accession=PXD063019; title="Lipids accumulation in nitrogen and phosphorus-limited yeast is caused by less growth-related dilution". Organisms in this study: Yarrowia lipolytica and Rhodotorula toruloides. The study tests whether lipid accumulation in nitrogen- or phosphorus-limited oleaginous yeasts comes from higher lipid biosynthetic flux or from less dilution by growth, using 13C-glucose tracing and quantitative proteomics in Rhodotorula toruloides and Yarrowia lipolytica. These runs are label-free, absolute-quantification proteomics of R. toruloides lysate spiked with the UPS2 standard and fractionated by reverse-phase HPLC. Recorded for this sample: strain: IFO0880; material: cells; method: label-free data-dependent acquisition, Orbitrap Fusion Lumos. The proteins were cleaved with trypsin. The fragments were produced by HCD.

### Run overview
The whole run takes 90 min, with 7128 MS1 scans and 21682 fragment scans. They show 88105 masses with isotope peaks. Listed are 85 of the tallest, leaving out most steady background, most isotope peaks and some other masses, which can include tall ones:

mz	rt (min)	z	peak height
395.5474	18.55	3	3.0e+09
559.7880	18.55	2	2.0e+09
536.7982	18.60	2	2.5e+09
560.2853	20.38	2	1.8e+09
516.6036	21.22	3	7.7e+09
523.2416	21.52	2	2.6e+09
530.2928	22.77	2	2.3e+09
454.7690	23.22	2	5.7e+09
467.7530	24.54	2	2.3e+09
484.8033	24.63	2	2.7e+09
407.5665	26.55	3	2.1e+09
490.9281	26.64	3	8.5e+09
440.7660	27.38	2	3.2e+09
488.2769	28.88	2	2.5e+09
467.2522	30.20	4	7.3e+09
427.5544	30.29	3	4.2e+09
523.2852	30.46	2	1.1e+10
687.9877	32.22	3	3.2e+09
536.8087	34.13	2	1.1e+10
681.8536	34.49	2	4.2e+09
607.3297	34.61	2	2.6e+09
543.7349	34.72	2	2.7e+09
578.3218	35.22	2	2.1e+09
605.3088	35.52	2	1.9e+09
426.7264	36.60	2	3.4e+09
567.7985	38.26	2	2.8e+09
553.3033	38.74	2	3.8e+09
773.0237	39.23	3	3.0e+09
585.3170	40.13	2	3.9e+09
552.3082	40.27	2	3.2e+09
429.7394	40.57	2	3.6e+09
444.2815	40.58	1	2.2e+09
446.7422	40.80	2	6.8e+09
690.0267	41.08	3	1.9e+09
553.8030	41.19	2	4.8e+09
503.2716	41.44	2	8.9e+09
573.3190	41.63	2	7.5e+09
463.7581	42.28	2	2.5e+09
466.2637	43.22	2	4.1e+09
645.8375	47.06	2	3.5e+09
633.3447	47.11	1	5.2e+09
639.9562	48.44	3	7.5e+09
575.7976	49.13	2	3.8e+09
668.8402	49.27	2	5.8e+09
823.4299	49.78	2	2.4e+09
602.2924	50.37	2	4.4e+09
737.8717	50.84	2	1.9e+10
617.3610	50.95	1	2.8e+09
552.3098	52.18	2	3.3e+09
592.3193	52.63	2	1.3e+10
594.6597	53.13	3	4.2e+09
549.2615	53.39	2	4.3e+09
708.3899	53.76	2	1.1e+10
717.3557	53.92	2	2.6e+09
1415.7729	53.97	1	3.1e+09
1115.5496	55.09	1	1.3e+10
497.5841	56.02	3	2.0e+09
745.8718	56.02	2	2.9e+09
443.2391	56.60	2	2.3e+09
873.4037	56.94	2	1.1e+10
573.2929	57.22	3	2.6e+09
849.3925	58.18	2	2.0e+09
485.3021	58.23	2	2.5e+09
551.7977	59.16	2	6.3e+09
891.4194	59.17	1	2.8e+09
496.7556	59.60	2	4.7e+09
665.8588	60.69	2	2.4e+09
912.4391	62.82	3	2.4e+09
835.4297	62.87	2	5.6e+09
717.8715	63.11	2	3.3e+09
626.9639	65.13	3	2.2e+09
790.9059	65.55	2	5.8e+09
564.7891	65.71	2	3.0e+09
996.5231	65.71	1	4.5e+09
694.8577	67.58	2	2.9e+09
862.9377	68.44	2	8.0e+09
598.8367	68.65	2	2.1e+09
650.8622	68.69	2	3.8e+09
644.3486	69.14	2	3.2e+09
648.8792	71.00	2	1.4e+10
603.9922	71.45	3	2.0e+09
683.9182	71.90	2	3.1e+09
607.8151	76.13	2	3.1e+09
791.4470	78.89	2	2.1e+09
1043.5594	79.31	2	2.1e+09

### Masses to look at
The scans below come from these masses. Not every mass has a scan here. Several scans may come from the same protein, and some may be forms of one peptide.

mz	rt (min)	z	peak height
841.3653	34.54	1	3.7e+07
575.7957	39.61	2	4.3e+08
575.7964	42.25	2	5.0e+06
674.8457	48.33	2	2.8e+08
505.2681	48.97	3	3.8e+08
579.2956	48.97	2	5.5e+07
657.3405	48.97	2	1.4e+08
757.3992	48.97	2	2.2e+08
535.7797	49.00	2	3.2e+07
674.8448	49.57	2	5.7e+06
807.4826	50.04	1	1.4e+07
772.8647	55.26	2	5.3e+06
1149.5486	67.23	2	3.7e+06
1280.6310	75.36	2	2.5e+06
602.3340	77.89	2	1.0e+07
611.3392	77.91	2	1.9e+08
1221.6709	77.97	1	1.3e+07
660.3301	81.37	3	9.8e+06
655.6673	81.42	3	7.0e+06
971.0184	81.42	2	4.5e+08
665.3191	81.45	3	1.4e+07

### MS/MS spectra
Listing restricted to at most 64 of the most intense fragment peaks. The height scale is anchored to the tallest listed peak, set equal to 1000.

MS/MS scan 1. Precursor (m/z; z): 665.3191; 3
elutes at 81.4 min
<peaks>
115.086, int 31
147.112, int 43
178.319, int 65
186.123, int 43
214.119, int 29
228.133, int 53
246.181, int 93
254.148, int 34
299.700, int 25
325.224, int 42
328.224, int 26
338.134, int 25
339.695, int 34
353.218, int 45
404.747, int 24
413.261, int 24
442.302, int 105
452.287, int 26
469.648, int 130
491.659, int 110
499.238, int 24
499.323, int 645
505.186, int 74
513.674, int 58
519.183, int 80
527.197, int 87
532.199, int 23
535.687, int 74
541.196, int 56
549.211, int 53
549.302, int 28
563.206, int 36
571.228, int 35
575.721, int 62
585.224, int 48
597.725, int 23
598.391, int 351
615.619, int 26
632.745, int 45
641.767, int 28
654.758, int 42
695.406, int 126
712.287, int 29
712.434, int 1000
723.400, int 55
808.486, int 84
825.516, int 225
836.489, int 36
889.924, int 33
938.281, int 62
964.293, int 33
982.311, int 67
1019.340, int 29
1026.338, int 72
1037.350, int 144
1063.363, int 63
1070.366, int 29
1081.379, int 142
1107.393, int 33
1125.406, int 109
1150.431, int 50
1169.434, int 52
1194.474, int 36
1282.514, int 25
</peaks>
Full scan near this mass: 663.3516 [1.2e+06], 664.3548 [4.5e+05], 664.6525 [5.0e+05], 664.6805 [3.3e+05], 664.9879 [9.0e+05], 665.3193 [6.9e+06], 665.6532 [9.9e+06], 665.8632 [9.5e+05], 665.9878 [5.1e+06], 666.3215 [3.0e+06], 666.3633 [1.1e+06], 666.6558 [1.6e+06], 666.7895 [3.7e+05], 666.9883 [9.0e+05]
Annotation:
  147.112 y1
  186.123 internal NV-CO
  214.119 internal NV
  228.133 internal LN
  246.181 y2
  254.148 internal VGP
  299.700 y6^2
  328.224 y3-NH3
  353.218 internal VGPV
  404.747 y8-NH3^2
  413.261 y8^2
  442.302 y4
  499.323 y5
  598.391 y6
  695.406 y7-NH3
  712.434 y7
  808.486 y8-NH3
  825.516 y8
  1070.366 b10
  1169.434 b11
  1282.514 b12
Best candidate: GAPTTFTPEDVLNVGPVVK + an iron(III) ion in place of three protons (+52.911 Da) (site open)
Est. probability: 0.40
Source protein: Clu domain-containing protein (FGENESH: predicted gene_2.689, A0A0K3C7H3), if the peptide is right

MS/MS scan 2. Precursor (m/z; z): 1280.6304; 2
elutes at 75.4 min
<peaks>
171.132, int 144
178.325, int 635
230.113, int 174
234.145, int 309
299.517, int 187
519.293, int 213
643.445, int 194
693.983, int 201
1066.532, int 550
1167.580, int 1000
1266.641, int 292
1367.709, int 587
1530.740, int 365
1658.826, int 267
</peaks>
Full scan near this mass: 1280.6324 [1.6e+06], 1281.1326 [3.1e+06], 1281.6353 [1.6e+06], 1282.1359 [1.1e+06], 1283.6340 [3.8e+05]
Annotation:
  230.113 internal QT
  234.145 y2
  519.293 y4
  1066.532 y10
  1167.580 y11
  1266.641 y12
  1367.709 y13
  1530.740 y14
  1658.826 y15
Best candidate: TIQTLESEQYTVTGATNGFWVSK
Est. probability: 0.90
Source protein: Clu domain-containing protein (FGENESH: predicted gene_2.689, A0A0K3C7H3)

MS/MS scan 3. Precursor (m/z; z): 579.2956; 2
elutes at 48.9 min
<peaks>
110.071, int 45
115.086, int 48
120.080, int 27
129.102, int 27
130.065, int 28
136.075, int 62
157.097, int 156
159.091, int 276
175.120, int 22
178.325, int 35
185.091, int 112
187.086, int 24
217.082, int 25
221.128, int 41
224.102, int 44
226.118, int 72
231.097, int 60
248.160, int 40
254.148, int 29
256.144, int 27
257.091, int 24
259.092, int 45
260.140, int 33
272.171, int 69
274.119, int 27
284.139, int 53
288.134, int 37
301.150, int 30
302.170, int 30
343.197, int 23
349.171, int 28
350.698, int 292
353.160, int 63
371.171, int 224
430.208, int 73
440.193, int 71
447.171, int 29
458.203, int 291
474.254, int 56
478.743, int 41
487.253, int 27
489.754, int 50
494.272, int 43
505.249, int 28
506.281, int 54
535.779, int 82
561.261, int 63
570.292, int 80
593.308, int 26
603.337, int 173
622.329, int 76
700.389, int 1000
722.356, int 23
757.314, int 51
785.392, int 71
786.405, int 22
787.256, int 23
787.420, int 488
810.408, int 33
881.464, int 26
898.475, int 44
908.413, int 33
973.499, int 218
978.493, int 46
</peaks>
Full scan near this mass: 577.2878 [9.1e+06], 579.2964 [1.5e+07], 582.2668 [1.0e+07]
Annotation:
  110.071 imm H
  157.097 a2
  159.091 imm W
  175.120 y1
  185.091 b2
  256.144 internal PW-CO
  272.171 y2
  274.119 internal WS
  284.139 internal PW
  302.170 y5^2
  350.698 y6^2
  353.160 b3-H2O
  371.171 b3
  430.208 a4
  440.193 b4-H2O
  458.203 b4
  478.743 y8-NH3^2
  487.253 y8^2
  506.281 y4
  535.779 y9^2
  570.292 precursor-H2O^2
  603.337 y5
  700.389 y6
  787.420 y7
  973.499 y8
Best candidate: SPWSPPPHPR
Est. probability: 0.99
Source protein: Clu domain-containing protein (FGENESH: predicted gene_2.689, A0A0K3C7H3)

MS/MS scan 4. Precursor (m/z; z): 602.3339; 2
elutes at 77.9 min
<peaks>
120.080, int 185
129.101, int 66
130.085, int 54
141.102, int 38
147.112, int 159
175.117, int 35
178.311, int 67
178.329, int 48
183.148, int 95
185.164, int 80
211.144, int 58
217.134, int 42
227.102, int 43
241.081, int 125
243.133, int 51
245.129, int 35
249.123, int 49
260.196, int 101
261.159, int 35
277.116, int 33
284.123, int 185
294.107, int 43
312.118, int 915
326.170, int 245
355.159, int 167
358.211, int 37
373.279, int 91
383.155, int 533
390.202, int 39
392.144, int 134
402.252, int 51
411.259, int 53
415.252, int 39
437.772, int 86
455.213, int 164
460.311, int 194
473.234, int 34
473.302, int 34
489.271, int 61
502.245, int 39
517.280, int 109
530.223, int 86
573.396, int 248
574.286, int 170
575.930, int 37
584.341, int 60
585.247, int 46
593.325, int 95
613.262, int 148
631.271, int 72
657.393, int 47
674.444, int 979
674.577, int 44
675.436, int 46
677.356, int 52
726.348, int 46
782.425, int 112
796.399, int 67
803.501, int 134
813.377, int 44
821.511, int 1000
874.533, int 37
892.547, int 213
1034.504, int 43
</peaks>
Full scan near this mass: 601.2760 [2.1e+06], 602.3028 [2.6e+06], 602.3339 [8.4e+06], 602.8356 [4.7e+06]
Annotation:
  120.080 imm F
  129.101 y1-H2O
  130.085 y1-NH3
  147.112 y1
  241.081 b2
  249.123 internal FT
  260.196 y2
  284.123 a3
  294.107 b3-H2O
  312.118 b3
  355.159 a4
  373.279 y3
  383.155 b4
  402.252 y7-H2O^2
  411.259 y7^2
  415.252 internal TLSL
  437.772 y8-H2O^2
  460.311 y4
  530.223 b5
  573.396 y5
  593.325 precursor-H2O^2
  613.262 b6-H2O
  631.271 b6
  674.444 y6
  726.348 b7-H2O
  803.501 y7-H2O
  813.377 b8-H2O
  821.511 y7
  874.533 y8-H2O
  892.547 y8
Best candidate: [-18.0106]-EEAAFTLSLLK
Est. probability: 0.75
Source protein: Clu domain-containing protein (FGENESH: predicted gene_2.689, A0A0K3C7H3), if the peptide is right

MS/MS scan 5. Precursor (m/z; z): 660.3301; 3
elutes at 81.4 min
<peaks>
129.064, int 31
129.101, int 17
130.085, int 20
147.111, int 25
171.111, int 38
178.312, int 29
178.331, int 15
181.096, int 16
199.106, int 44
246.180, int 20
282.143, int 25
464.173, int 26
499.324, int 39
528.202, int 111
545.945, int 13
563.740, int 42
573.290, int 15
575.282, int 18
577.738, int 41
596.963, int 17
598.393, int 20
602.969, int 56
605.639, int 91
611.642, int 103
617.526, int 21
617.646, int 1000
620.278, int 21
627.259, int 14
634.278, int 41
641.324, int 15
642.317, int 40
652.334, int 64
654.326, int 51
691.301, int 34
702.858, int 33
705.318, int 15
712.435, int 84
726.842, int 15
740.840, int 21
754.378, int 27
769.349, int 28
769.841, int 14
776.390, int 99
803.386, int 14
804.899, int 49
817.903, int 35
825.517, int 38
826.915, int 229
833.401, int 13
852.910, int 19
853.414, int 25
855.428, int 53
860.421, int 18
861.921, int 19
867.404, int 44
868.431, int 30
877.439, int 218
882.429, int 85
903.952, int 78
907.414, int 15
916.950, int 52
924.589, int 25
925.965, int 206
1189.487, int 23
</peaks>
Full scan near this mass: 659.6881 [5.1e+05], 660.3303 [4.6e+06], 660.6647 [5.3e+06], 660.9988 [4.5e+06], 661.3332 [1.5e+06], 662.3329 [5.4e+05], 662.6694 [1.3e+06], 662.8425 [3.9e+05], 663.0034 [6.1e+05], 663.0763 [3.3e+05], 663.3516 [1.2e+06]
Annotation:
  129.064 b2
  129.101 y1-H2O
  130.085 y1-NH3
  147.111 y1
  246.180 y2
  499.324 y5
  575.282 b6
  598.393 y6
  617.646 y17^3
  641.324 y18^3
  652.334 y12^2
  654.326 precursor-H2O^3
  702.858 y13^2
  712.435 y7
  776.390 y14^2
  817.903 y15-H2O^2
  825.517 y8
  826.915 y15^2
  868.431 y16-H2O^2
  877.439 y16^2
  916.950 y17-H2O^2
  924.589 y9
  925.965 y17^2
Best candidate: GAPTTFTPEDVLNVGPVVK and a calcium ion in place of two protons (+37.947 Da), position not fixed by the fragments
Est. probability: 0.90
Source protein: Clu domain-containing protein (FGENESH: predicted gene_2.689, A0A0K3C7H3)

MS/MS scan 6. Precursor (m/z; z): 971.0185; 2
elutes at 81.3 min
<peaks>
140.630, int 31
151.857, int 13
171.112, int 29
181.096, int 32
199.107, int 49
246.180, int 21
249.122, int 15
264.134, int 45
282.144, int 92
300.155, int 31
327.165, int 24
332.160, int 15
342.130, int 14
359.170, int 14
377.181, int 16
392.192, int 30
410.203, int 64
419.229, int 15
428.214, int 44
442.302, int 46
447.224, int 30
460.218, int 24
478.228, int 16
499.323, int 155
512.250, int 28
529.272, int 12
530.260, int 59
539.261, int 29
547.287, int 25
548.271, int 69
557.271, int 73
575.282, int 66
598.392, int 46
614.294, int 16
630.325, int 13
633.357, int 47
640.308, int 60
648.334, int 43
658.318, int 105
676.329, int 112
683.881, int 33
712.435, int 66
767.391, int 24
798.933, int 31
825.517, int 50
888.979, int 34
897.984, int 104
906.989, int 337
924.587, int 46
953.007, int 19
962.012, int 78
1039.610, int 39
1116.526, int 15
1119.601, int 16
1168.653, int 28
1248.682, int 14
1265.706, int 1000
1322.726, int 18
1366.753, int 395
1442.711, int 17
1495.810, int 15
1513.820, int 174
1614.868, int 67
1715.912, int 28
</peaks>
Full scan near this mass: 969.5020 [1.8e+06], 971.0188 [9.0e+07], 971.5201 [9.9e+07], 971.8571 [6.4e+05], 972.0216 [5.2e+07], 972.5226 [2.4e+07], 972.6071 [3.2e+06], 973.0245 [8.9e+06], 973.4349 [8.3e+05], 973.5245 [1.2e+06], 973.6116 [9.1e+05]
Against scan 5, the neutral mass is about 37.95 Da lighter. Shared peaks include scan 5's b6, y2, y5, y6, y7, y8 and y9. Shifted by that mass, divided by the ion's charge: that scan's y12^2 to 633.357, y13^2 to 683.881, y17^2 to 906.989.
Annotation:
  171.112 internal PT-CO
  181.096 internal PT-H2O
  199.107 internal PT
  246.180 y2
  249.122 internal TF
  282.144 internal PTT-H2O
  300.155 internal PTT
  327.165 b4
  342.130 internal PED
  410.203 b5-H2O
  428.214 b5
  442.302 y4
  447.224 internal PTTF
  499.323 y5
  547.287 a6
  548.271 internal PTTFT
  557.271 b6-H2O
  575.282 b6
  598.392 y6
  633.357 y12^2
  648.334 a7
  658.318 b7-H2O
  676.329 b7
  683.881 y13^2
  712.435 y7
  798.933 y15-H2O^2
  825.517 y8
  897.984 y17-H2O^2
  906.989 y17^2
  924.587 y9
  962.012 precursor-H2O^2
  1039.610 y10
  1116.526 b11
  1168.653 y11
  1248.682 y12-NH3
  1265.706 y12
  1366.753 y13
  1442.711 b14
  1495.810 y14-H2O
  1513.820 y14
  1614.868 y15
  1715.912 y16
Best candidate: GAPTTFTPEDVLNVGPVVK
Est. probability: 0.99
Source protein: Clu domain-containing protein (FGENESH: predicted gene_2.689, A0A0K3C7H3)

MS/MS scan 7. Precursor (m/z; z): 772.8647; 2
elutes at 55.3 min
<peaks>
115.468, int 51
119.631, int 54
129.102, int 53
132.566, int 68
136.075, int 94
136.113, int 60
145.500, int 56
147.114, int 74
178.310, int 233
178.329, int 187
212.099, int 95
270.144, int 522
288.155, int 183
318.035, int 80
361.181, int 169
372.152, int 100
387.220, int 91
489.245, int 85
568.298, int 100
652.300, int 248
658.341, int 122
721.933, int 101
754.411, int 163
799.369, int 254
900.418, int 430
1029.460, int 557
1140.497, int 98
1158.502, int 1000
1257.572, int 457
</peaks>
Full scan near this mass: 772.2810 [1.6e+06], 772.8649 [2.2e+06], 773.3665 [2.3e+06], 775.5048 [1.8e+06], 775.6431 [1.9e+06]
Annotation:
  136.075 imm Y
  270.144 b3-H2O
  288.155 b3
  361.181 y3
  387.220 b4
  489.245 y4
  652.300 y5
  799.369 y6
  900.418 y7
  1029.460 y8
  1140.497 y9-H2O
  1158.502 y9
  1257.572 y10
Best candidate: SSLVEETFYQGQ[+0.9840]R
Est. probability: 0.90
Source protein: Clu domain-containing protein (FGENESH: predicted gene_2.689, A0A0K3C7H3)

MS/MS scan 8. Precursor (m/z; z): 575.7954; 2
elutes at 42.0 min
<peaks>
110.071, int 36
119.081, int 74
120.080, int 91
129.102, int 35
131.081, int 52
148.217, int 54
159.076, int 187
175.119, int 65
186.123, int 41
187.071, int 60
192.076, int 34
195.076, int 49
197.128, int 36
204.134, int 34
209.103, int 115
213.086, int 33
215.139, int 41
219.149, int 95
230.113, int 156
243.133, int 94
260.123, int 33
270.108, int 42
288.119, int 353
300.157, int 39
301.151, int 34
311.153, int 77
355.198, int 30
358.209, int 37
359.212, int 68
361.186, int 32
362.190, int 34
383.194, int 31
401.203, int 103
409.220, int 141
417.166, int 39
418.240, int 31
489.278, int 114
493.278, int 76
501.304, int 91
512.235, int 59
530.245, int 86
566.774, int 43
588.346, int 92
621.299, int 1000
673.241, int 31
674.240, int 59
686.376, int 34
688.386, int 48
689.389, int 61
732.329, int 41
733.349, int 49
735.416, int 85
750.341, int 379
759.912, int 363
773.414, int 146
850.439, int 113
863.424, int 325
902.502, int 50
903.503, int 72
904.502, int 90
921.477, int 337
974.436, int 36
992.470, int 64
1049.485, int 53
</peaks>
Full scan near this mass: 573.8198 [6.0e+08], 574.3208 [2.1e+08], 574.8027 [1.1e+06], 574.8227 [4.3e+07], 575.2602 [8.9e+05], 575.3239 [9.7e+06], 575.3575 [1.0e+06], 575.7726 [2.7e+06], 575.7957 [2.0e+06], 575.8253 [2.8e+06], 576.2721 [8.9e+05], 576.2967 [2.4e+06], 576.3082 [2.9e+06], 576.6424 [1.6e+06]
Annotation:
  120.080 imm F
  175.119 y1
  213.086 b2-NH3
  230.113 b2
  301.151 b3
  418.240 y4
  489.278 y5
  588.346 y6
  733.349 b7
  735.416 y7
  850.439 y8
  921.477 y9
Best candidate: TQADFVAAATR
Est. probability: 0.99
Source protein: Clu domain-containing protein (FGENESH: predicted gene_2.689, A0A0K3C7H3)
Looks chimeric with: TGELEPDSFR/2 at m/z 575.77, with b2 159.076, b3 288.119, b4 401.203, y3 409.220, b5 530.245, y5 621.299, y6 750.341, y7 863.424, y8 992.470, y9 1049.485

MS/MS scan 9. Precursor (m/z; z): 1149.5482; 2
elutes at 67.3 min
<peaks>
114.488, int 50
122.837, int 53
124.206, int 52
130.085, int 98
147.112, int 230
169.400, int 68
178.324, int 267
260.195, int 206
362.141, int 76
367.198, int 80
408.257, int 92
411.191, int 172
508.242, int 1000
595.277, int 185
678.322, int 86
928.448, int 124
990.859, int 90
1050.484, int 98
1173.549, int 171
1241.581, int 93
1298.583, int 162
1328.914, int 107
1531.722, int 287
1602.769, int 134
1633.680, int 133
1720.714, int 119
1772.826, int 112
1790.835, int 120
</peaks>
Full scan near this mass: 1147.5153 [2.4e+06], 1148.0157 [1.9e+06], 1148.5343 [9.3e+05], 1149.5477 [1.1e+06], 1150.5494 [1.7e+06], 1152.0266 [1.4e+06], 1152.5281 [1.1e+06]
Annotation:
  130.085 y1-NH3
  147.112 y1
  260.195 y2
  411.191 y3
  508.242 y4
  595.277 y5
  928.448 b8
  1173.549 b11
  1531.722 b15
  1602.769 b16
  1772.826 b18-H2O
  1790.835 b18
Best candidate: ADNYLTHLSSASSLAATSPC[+47.9847]LK
Est. probability: 0.40
Source protein: Clu domain-containing protein (FGENESH: predicted gene_2.689, A0A0K3C7H3), if the peptide is right

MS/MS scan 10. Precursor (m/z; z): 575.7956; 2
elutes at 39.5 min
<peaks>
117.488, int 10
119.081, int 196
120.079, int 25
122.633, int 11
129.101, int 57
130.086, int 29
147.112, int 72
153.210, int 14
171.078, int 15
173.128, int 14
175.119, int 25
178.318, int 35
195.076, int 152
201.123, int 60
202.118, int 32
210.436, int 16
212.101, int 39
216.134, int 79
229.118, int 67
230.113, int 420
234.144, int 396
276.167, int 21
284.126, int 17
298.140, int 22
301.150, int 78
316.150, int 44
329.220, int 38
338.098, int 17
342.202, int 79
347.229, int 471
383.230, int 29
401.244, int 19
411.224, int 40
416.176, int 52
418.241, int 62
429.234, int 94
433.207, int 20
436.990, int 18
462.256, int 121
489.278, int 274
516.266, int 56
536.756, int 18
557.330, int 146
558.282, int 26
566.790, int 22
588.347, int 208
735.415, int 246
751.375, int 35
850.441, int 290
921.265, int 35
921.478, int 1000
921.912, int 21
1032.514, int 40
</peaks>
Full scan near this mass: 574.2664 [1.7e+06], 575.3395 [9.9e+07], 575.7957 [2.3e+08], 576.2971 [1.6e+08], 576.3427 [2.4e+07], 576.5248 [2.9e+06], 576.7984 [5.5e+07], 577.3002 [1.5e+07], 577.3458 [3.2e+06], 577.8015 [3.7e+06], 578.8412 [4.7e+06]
Same precursor as scan 8, but 2 min earlier. Shared peaks include scan 8's b3, y1, y4, y5, y6, y7, y8 and y9.
Annotation:
  120.079 imm F
  175.119 y1
  202.118 a2
  212.101 b2-H2O
  230.113 b2
  276.167 y2
  284.126 b3-NH3
  301.150 b3
  416.176 b4
  418.241 y4
  433.207 internal ADFV
  489.278 y5
  516.266 y10-H2O^2
  566.790 precursor-H2O^2
  588.347 y6
  735.415 y7
  850.441 y8
  921.478 y9
  1032.514 y10-NH3
Best candidate: TQADFVAAATR
Est. probability: 0.99
Source protein: Clu domain-containing protein (FGENESH: predicted gene_2.689, A0A0K3C7H3)

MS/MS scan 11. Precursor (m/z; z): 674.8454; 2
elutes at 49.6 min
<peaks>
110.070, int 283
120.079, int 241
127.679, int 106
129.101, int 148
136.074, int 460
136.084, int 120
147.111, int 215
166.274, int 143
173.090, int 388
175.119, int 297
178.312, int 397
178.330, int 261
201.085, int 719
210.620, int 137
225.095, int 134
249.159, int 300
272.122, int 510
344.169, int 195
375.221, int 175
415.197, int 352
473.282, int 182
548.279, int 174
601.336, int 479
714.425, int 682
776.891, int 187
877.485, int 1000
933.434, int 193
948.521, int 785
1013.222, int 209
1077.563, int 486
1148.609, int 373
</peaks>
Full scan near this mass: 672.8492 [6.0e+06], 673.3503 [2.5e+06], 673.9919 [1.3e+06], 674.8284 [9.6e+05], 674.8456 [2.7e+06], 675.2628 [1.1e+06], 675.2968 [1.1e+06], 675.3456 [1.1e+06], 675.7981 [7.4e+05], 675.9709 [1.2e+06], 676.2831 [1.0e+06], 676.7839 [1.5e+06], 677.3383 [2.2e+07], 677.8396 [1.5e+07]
Annotation:
  136.074 imm Y
  173.090 a2
  175.119 y1
  201.085 b2
  272.122 b3
  473.282 y4
  601.336 y5
  714.425 y6
  877.485 y7
  948.521 y8
  1077.563 y9
  1148.609 y10
Best candidate: AEAEAYLQQAVR
Est. probability: 0.99
Source protein: Clu domain-containing protein (FGENESH: predicted gene_2.689, A0A0K3C7H3)

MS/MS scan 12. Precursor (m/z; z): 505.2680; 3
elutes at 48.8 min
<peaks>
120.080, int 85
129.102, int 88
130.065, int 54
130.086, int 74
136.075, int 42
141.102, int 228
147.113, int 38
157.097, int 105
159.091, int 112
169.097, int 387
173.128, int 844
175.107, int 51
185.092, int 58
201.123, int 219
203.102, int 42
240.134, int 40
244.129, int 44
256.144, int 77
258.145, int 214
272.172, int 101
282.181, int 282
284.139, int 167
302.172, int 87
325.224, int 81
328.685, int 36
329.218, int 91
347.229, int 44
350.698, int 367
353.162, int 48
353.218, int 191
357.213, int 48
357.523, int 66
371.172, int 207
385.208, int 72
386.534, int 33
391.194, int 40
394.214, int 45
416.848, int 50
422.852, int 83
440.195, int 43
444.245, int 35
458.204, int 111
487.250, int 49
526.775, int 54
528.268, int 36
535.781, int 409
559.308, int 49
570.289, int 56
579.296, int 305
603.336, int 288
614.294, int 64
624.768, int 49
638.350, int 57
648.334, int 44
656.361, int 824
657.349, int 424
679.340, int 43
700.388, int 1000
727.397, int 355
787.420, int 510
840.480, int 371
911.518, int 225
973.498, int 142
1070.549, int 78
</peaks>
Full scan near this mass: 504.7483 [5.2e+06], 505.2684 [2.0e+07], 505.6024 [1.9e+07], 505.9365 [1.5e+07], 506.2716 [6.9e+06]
Relative to scan 3, this peptide measures about 356.21 Da heavier. The two peak together, so the shorter may have broken off the longer in the ion source. Shared peaks include that scan's y5, y5^2, y6, y6^2, y7, y8, y8^2 and y9^2.
Annotation:
  129.102 internal GV-CO
  157.097 internal GV
  159.091 imm W
  173.128 a2
  185.092 internal SP
  201.123 b2
  240.134 b3-H2O
  244.129 internal GVS
  256.144 internal PW-CO
  258.145 b3
  272.172 y2
  284.139 internal PW
  302.172 y5^2
  329.218 a4
  350.698 y6^2
  353.162 internal SPW-H2O
  357.213 b4
  371.172 internal SPW
  385.208 y7-H2O^2
  394.214 y7^2
  444.245 b5
  458.204 internal SPWS
  487.250 y8^2
  526.775 y9-H2O^2
  535.781 y9^2
  570.289 y10-H2O^2
  579.296 y10^2
  603.336 y5
  648.334 y12-H2O^2
  700.388 y6
  787.420 y7
  973.498 y8
  1070.549 y9
Best candidate: SLGVSPWSPPPHPR
Est. probability: 0.99
Source protein: Clu domain-containing protein (FGENESH: predicted gene_2.689, A0A0K3C7H3)

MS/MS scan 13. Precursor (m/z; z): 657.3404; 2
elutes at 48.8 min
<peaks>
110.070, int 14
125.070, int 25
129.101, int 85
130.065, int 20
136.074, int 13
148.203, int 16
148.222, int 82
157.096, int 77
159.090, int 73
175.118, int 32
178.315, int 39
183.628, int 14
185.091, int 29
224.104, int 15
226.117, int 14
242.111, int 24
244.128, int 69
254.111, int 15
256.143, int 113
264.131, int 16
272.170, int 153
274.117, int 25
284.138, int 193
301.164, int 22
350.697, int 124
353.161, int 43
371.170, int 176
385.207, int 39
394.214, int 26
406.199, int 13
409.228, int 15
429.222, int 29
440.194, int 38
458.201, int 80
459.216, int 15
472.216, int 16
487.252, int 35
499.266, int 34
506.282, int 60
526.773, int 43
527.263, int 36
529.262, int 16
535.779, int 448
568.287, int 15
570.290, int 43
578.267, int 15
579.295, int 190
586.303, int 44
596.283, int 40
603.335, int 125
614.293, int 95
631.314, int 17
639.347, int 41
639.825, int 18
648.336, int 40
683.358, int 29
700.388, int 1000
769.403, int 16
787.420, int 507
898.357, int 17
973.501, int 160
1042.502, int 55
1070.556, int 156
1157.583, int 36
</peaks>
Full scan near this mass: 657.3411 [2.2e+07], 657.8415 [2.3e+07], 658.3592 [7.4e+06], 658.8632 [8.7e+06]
Relative to scan 3, this peptide measures about 156.09 Da heavier. The two peak together, so the shorter may have broken off the longer in the ion source. Recurring here: scan 3's y4, y5, y6, y6^2, y7, y8, y8^2 and y9^2. Moved by the same mass: scan 3's b3 to 527.263 (b5 here), b4 to 614.293 (b6 here).
Annotation:
  110.070 imm H
  129.101 a2
  157.096 b2
  159.090 imm W
  175.118 y1
  185.091 internal SP
  226.117 b3-H2O
  244.128 b3
  256.143 internal PW-CO
  272.170 y2
  274.117 internal WS
  284.138 internal PW
  350.697 y6^2
  353.161 internal SPW-H2O
  371.170 internal SPW
  385.207 y7-H2O^2
  394.214 y7^2
  409.228 y3
  429.222 internal PPPH
  458.201 internal SPWS
  487.252 y8^2
  499.266 a5
  506.282 y4
  526.773 y9-H2O^2
  527.263 b5
  535.779 y9^2
  570.290 b11^2
  579.295 y10^2
  586.303 y5-NH3
  596.283 b6-H2O
  603.335 y5
  614.293 b6
  648.336 precursor-H2O^2
  683.358 y6-NH3
  700.388 y6
  769.403 y7-H2O
  787.420 y7
  973.501 y8
  1042.502 b10
  1070.556 y9
  1157.583 y10
Best candidate: GVSPWSPPPHPR
Est. probability: 0.99
Source protein: Clu domain-containing protein (FGENESH: predicted gene_2.689, A0A0K3C7H3)

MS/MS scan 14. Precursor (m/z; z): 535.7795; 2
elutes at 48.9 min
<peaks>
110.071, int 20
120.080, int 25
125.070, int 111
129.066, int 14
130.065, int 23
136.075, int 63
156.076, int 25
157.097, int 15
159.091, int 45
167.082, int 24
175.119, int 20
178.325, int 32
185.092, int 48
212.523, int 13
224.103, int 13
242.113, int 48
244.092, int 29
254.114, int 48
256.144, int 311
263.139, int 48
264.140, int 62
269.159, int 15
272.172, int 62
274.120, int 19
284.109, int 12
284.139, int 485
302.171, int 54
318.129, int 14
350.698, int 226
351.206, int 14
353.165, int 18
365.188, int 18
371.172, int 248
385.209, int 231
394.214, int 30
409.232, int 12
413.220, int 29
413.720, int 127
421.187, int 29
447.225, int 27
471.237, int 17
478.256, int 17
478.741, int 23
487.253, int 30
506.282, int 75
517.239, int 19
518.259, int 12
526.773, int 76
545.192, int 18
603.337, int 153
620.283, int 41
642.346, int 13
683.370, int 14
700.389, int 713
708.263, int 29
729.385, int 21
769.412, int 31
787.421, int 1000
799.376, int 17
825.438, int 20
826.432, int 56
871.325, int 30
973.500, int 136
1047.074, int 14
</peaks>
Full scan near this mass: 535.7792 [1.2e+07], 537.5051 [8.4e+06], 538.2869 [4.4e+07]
Compared with scan 3, this peptide measures about 87.03 Da lighter. The two peak together, so the shorter may have broken off the longer in the ion source. Shared peaks include scan 3's y4, y5, y5^2, y6, y6^2, y7, y8 and y8^2. Shifted by that mass: scan 3's b3 to 284.139 (b2 here), b4 to 371.172 (b3 here).
Annotation:
  110.071 imm H
  157.097 internal SP-CO
  159.091 imm W
  167.082 internal SP-H2O
  175.119 y1
  185.092 internal SP
  256.144 a2
  272.172 y2
  274.120 internal WS
  284.139 b2
  302.171 y5^2
  350.698 y6^2
  371.172 b3
  385.209 y7-H2O^2
  394.214 y7^2
  409.232 y3
  478.741 y8-NH3^2
  487.253 y8^2
  506.282 y4
  526.773 precursor-H2O^2
  603.337 y5
  700.389 y6
  769.412 y7-H2O
  787.421 y7
  973.500 y8
Best candidate: PWSPPPHPR
Est. probability: 0.99
Source protein: Clu domain-containing protein (FGENESH: predicted gene_2.689, A0A0K3C7H3)

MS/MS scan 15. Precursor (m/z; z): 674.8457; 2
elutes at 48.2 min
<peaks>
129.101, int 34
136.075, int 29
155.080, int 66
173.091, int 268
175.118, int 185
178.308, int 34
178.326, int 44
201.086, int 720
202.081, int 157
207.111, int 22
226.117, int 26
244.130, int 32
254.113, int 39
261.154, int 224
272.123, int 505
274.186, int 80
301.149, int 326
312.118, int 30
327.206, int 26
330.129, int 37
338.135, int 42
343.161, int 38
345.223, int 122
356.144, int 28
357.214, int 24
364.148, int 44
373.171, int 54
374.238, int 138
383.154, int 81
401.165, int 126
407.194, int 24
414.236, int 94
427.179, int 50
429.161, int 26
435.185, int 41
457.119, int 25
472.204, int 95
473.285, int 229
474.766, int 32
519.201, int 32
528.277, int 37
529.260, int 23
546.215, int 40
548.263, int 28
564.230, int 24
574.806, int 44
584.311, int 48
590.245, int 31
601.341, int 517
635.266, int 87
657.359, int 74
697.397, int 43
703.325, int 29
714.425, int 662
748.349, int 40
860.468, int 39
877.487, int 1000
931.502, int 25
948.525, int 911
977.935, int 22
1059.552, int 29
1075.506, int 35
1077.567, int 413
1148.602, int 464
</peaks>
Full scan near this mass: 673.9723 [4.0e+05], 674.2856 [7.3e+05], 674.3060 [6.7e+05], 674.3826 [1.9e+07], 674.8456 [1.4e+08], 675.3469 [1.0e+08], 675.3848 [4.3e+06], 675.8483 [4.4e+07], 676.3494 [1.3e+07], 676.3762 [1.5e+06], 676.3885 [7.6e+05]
Same precursor as scan 11. The peaks in common include scan 11's y1, y4, y5, y6, y7, y8, y9 and y10.
Annotation:
  136.075 imm Y
  173.091 a2
  175.118 y1
  201.086 b2
  244.130 a3
  254.113 b3-H2O
  272.123 b3
  274.186 y2
  312.118 internal EAE-H2O
  330.129 internal EAE
  345.223 y3
  364.148 internal EAY
  373.171 a4
  383.154 b4-H2O
  401.165 b4
  435.185 internal AEAY
  472.204 b5
  473.285 y4
  474.766 y8^2
  574.806 y10^2
  584.311 y5-NH3
  601.341 y5
  635.266 b6
  697.397 y6-NH3
  714.425 y6
  748.349 b7
  860.468 y7-NH3
  877.487 y7
  931.502 y8-NH3
  948.525 y8
  1059.552 y9-H2O
  1075.506 b10
  1077.567 y9
  1148.602 y10
Best candidate: AEAEAYLQQAVR
Est. probability: 0.99
Source protein: Clu domain-containing protein (FGENESH: predicted gene_2.689, A0A0K3C7H3)

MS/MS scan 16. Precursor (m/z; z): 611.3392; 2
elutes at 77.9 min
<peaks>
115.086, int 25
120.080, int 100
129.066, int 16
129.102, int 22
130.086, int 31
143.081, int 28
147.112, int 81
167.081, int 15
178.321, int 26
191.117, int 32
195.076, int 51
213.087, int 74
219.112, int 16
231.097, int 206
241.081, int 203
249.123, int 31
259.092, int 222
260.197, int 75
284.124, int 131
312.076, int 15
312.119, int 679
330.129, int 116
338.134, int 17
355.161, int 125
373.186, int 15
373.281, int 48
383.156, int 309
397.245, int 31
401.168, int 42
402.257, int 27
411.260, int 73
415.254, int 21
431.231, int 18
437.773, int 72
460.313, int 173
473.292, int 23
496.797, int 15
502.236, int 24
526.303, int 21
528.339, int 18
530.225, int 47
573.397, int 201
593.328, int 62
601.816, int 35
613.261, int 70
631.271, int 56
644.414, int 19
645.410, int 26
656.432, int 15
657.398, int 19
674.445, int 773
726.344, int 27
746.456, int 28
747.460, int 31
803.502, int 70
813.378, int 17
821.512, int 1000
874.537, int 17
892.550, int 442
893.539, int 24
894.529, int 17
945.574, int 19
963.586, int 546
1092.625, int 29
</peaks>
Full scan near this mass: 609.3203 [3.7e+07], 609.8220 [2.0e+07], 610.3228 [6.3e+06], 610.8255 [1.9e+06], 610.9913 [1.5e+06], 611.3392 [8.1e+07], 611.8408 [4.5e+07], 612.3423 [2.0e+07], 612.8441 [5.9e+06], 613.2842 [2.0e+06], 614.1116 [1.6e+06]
Annotation:
  115.086 internal AA-CO
  120.080 imm F
  129.102 y1-H2O
  130.086 y1-NH3
  143.081 internal AA
  147.112 y1
  191.117 internal AF-CO
  219.112 internal AF
  231.097 a2
  241.081 b2-H2O
  249.123 internal FT
  259.092 b2
  260.197 y2
  312.119 b3-H2O
  330.129 b3
  373.281 y3
  383.156 b4-H2O
  401.168 b4
  402.257 y7-H2O^2
  411.260 y7^2
  415.254 internal TLSL
  437.773 y8-H2O^2
  460.313 y4
  473.292 y9-H2O^2
  530.225 b5-H2O
  573.397 y5
  631.271 b6-H2O
  656.432 y6-H2O
  674.445 y6
  803.502 y7-H2O
  821.512 y7
  874.537 y8-H2O
  892.550 y8
  945.574 y9-H2O
  963.586 y9
  1092.625 y10
Best candidate: EEAAFTLSLLK
Est. probability: 0.99
Source protein: Clu domain-containing protein (FGENESH: predicted gene_2.689, A0A0K3C7H3)

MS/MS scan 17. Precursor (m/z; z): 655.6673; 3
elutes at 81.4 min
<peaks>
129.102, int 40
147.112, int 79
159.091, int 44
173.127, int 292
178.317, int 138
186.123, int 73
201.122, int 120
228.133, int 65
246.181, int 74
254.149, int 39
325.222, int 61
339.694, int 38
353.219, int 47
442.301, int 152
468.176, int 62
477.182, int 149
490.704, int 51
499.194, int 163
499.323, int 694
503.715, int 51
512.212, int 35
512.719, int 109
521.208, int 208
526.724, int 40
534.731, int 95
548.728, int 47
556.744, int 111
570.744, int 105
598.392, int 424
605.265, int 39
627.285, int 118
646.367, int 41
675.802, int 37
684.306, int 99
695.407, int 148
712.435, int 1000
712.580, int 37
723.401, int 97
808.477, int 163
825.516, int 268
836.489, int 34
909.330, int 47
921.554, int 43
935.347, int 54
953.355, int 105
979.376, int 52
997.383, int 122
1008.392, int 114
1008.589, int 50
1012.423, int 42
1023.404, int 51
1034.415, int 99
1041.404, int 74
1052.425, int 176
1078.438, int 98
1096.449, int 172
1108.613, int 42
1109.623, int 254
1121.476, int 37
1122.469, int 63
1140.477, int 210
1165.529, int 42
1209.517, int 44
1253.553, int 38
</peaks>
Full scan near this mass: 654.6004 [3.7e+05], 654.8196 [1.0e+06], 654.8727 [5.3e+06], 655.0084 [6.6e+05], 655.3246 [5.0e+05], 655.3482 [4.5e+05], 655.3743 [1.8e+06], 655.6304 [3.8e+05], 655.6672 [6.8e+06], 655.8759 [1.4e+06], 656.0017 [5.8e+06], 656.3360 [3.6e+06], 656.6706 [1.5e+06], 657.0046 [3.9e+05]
Relative to scan 6, this peptide measures about 23.96 Da heavier. The peaks in common include scan 6's y2, y4, y5, y6, y7 and y8. Moved by the same mass: scan 6's b11 to 1140.477.
Annotation:
  129.102 y1-H2O
  147.112 y1
  173.127 y3^2
  228.133 internal LN
  246.181 y2
  254.149 internal VGP
  353.219 internal VGPV
  442.301 y4
  499.323 y5
  598.392 y6
  695.407 y7-NH3
  712.435 y7
  825.516 y8
  1023.404 b10-H2O
  1041.404 b10
  1122.469 b11-H2O
  1140.477 b11
  1253.553 b12
Best candidate: GAPTTFTPEDVLNVGPVVK + an aluminium ion in place of three protons (+23.958 Da) (site open)
Est. probability: 0.90
Source protein: Clu domain-containing protein (FGENESH: predicted gene_2.689, A0A0K3C7H3)

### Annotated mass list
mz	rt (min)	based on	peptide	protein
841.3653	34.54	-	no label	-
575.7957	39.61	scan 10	TQADFVAAATR	Clu domain-containing protein (A0A0K3C7H3)
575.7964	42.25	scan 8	TQADFVAAATR	Clu domain-containing protein (A0A0K3C7H3)
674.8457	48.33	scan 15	AEAEAYLQQAVR	Clu domain-containing protein (A0A0K3C7H3)
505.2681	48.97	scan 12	SLGVSPWSPPPHPR	Clu domain-containing protein (A0A0K3C7H3)
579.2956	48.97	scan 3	SPWSPPPHPR	Clu domain-containing protein (A0A0K3C7H3)
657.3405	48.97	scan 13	GVSPWSPPPHPR	Clu domain-containing protein (A0A0K3C7H3)
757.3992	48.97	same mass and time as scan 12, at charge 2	SLGVSPWSPPPHPR	Clu domain-containing protein (A0A0K3C7H3)
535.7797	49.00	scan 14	PWSPPPHPR	Clu domain-containing protein (A0A0K3C7H3)
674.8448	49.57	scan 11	AEAEAYLQQAVR	Clu domain-containing protein (A0A0K3C7H3)
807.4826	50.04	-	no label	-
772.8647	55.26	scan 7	SSLVEETFYQGQ[+0.9840]R	Clu domain-containing protein (A0A0K3C7H3)
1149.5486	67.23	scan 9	ADNYLTHLSSASSLAATSPC[+47.9847]LK (only a guess)	Clu domain-containing protein (A0A0K3C7H3), if the peptide is right
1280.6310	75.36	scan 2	TIQTLESEQYTVTGATNGFWVSK	Clu domain-containing protein (A0A0K3C7H3)
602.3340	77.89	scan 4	[-18.0106]-EEAAFTLSLLK (uncertain)	Clu domain-containing protein (A0A0K3C7H3), if the peptide is right
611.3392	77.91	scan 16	EEAAFTLSLLK	Clu domain-containing protein (A0A0K3C7H3)
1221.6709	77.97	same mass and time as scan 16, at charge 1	EEAAFTLSLLK	Clu domain-containing protein (A0A0K3C7H3)
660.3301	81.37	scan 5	GAPTTFTPEDVLNVGPVVK and a calcium ion in place of two protons (+37.947 Da), position not fixed by the fragments	Clu domain-containing protein (A0A0K3C7H3)
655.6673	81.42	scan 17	GAPTTFTPEDVLNVGPVVK with an aluminium ion in place of three protons (+23.958 Da) (unlocalised)	Clu domain-containing protein (A0A0K3C7H3)
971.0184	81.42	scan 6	GAPTTFTPEDVLNVGPVVK	Clu domain-containing protein (A0A0K3C7H3)
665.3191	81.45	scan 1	GAPTTFTPEDVLNVGPVVK, carrying an iron(III) ion in place of three protons (+52.911 Da) at an undetermined site (only a guess)	Clu domain-containing protein (A0A0K3C7H3), if the peptide is right

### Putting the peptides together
- Scans 2, 3, 5, 6, 7, 8, 10, 11, 12, 13, 14, 15, 16 and 17: 10 peptides of Clu domain-containing protein (FGENESH: predicted gene_2.689, A0A0K3C7H3). These scans cover residues 323-336, 346-368, 504-514, 957-967, 1138-1156, 1162-1174 and 1266-1277 of its 1531 residues. Scans 1, 4 and 9 may belong here too.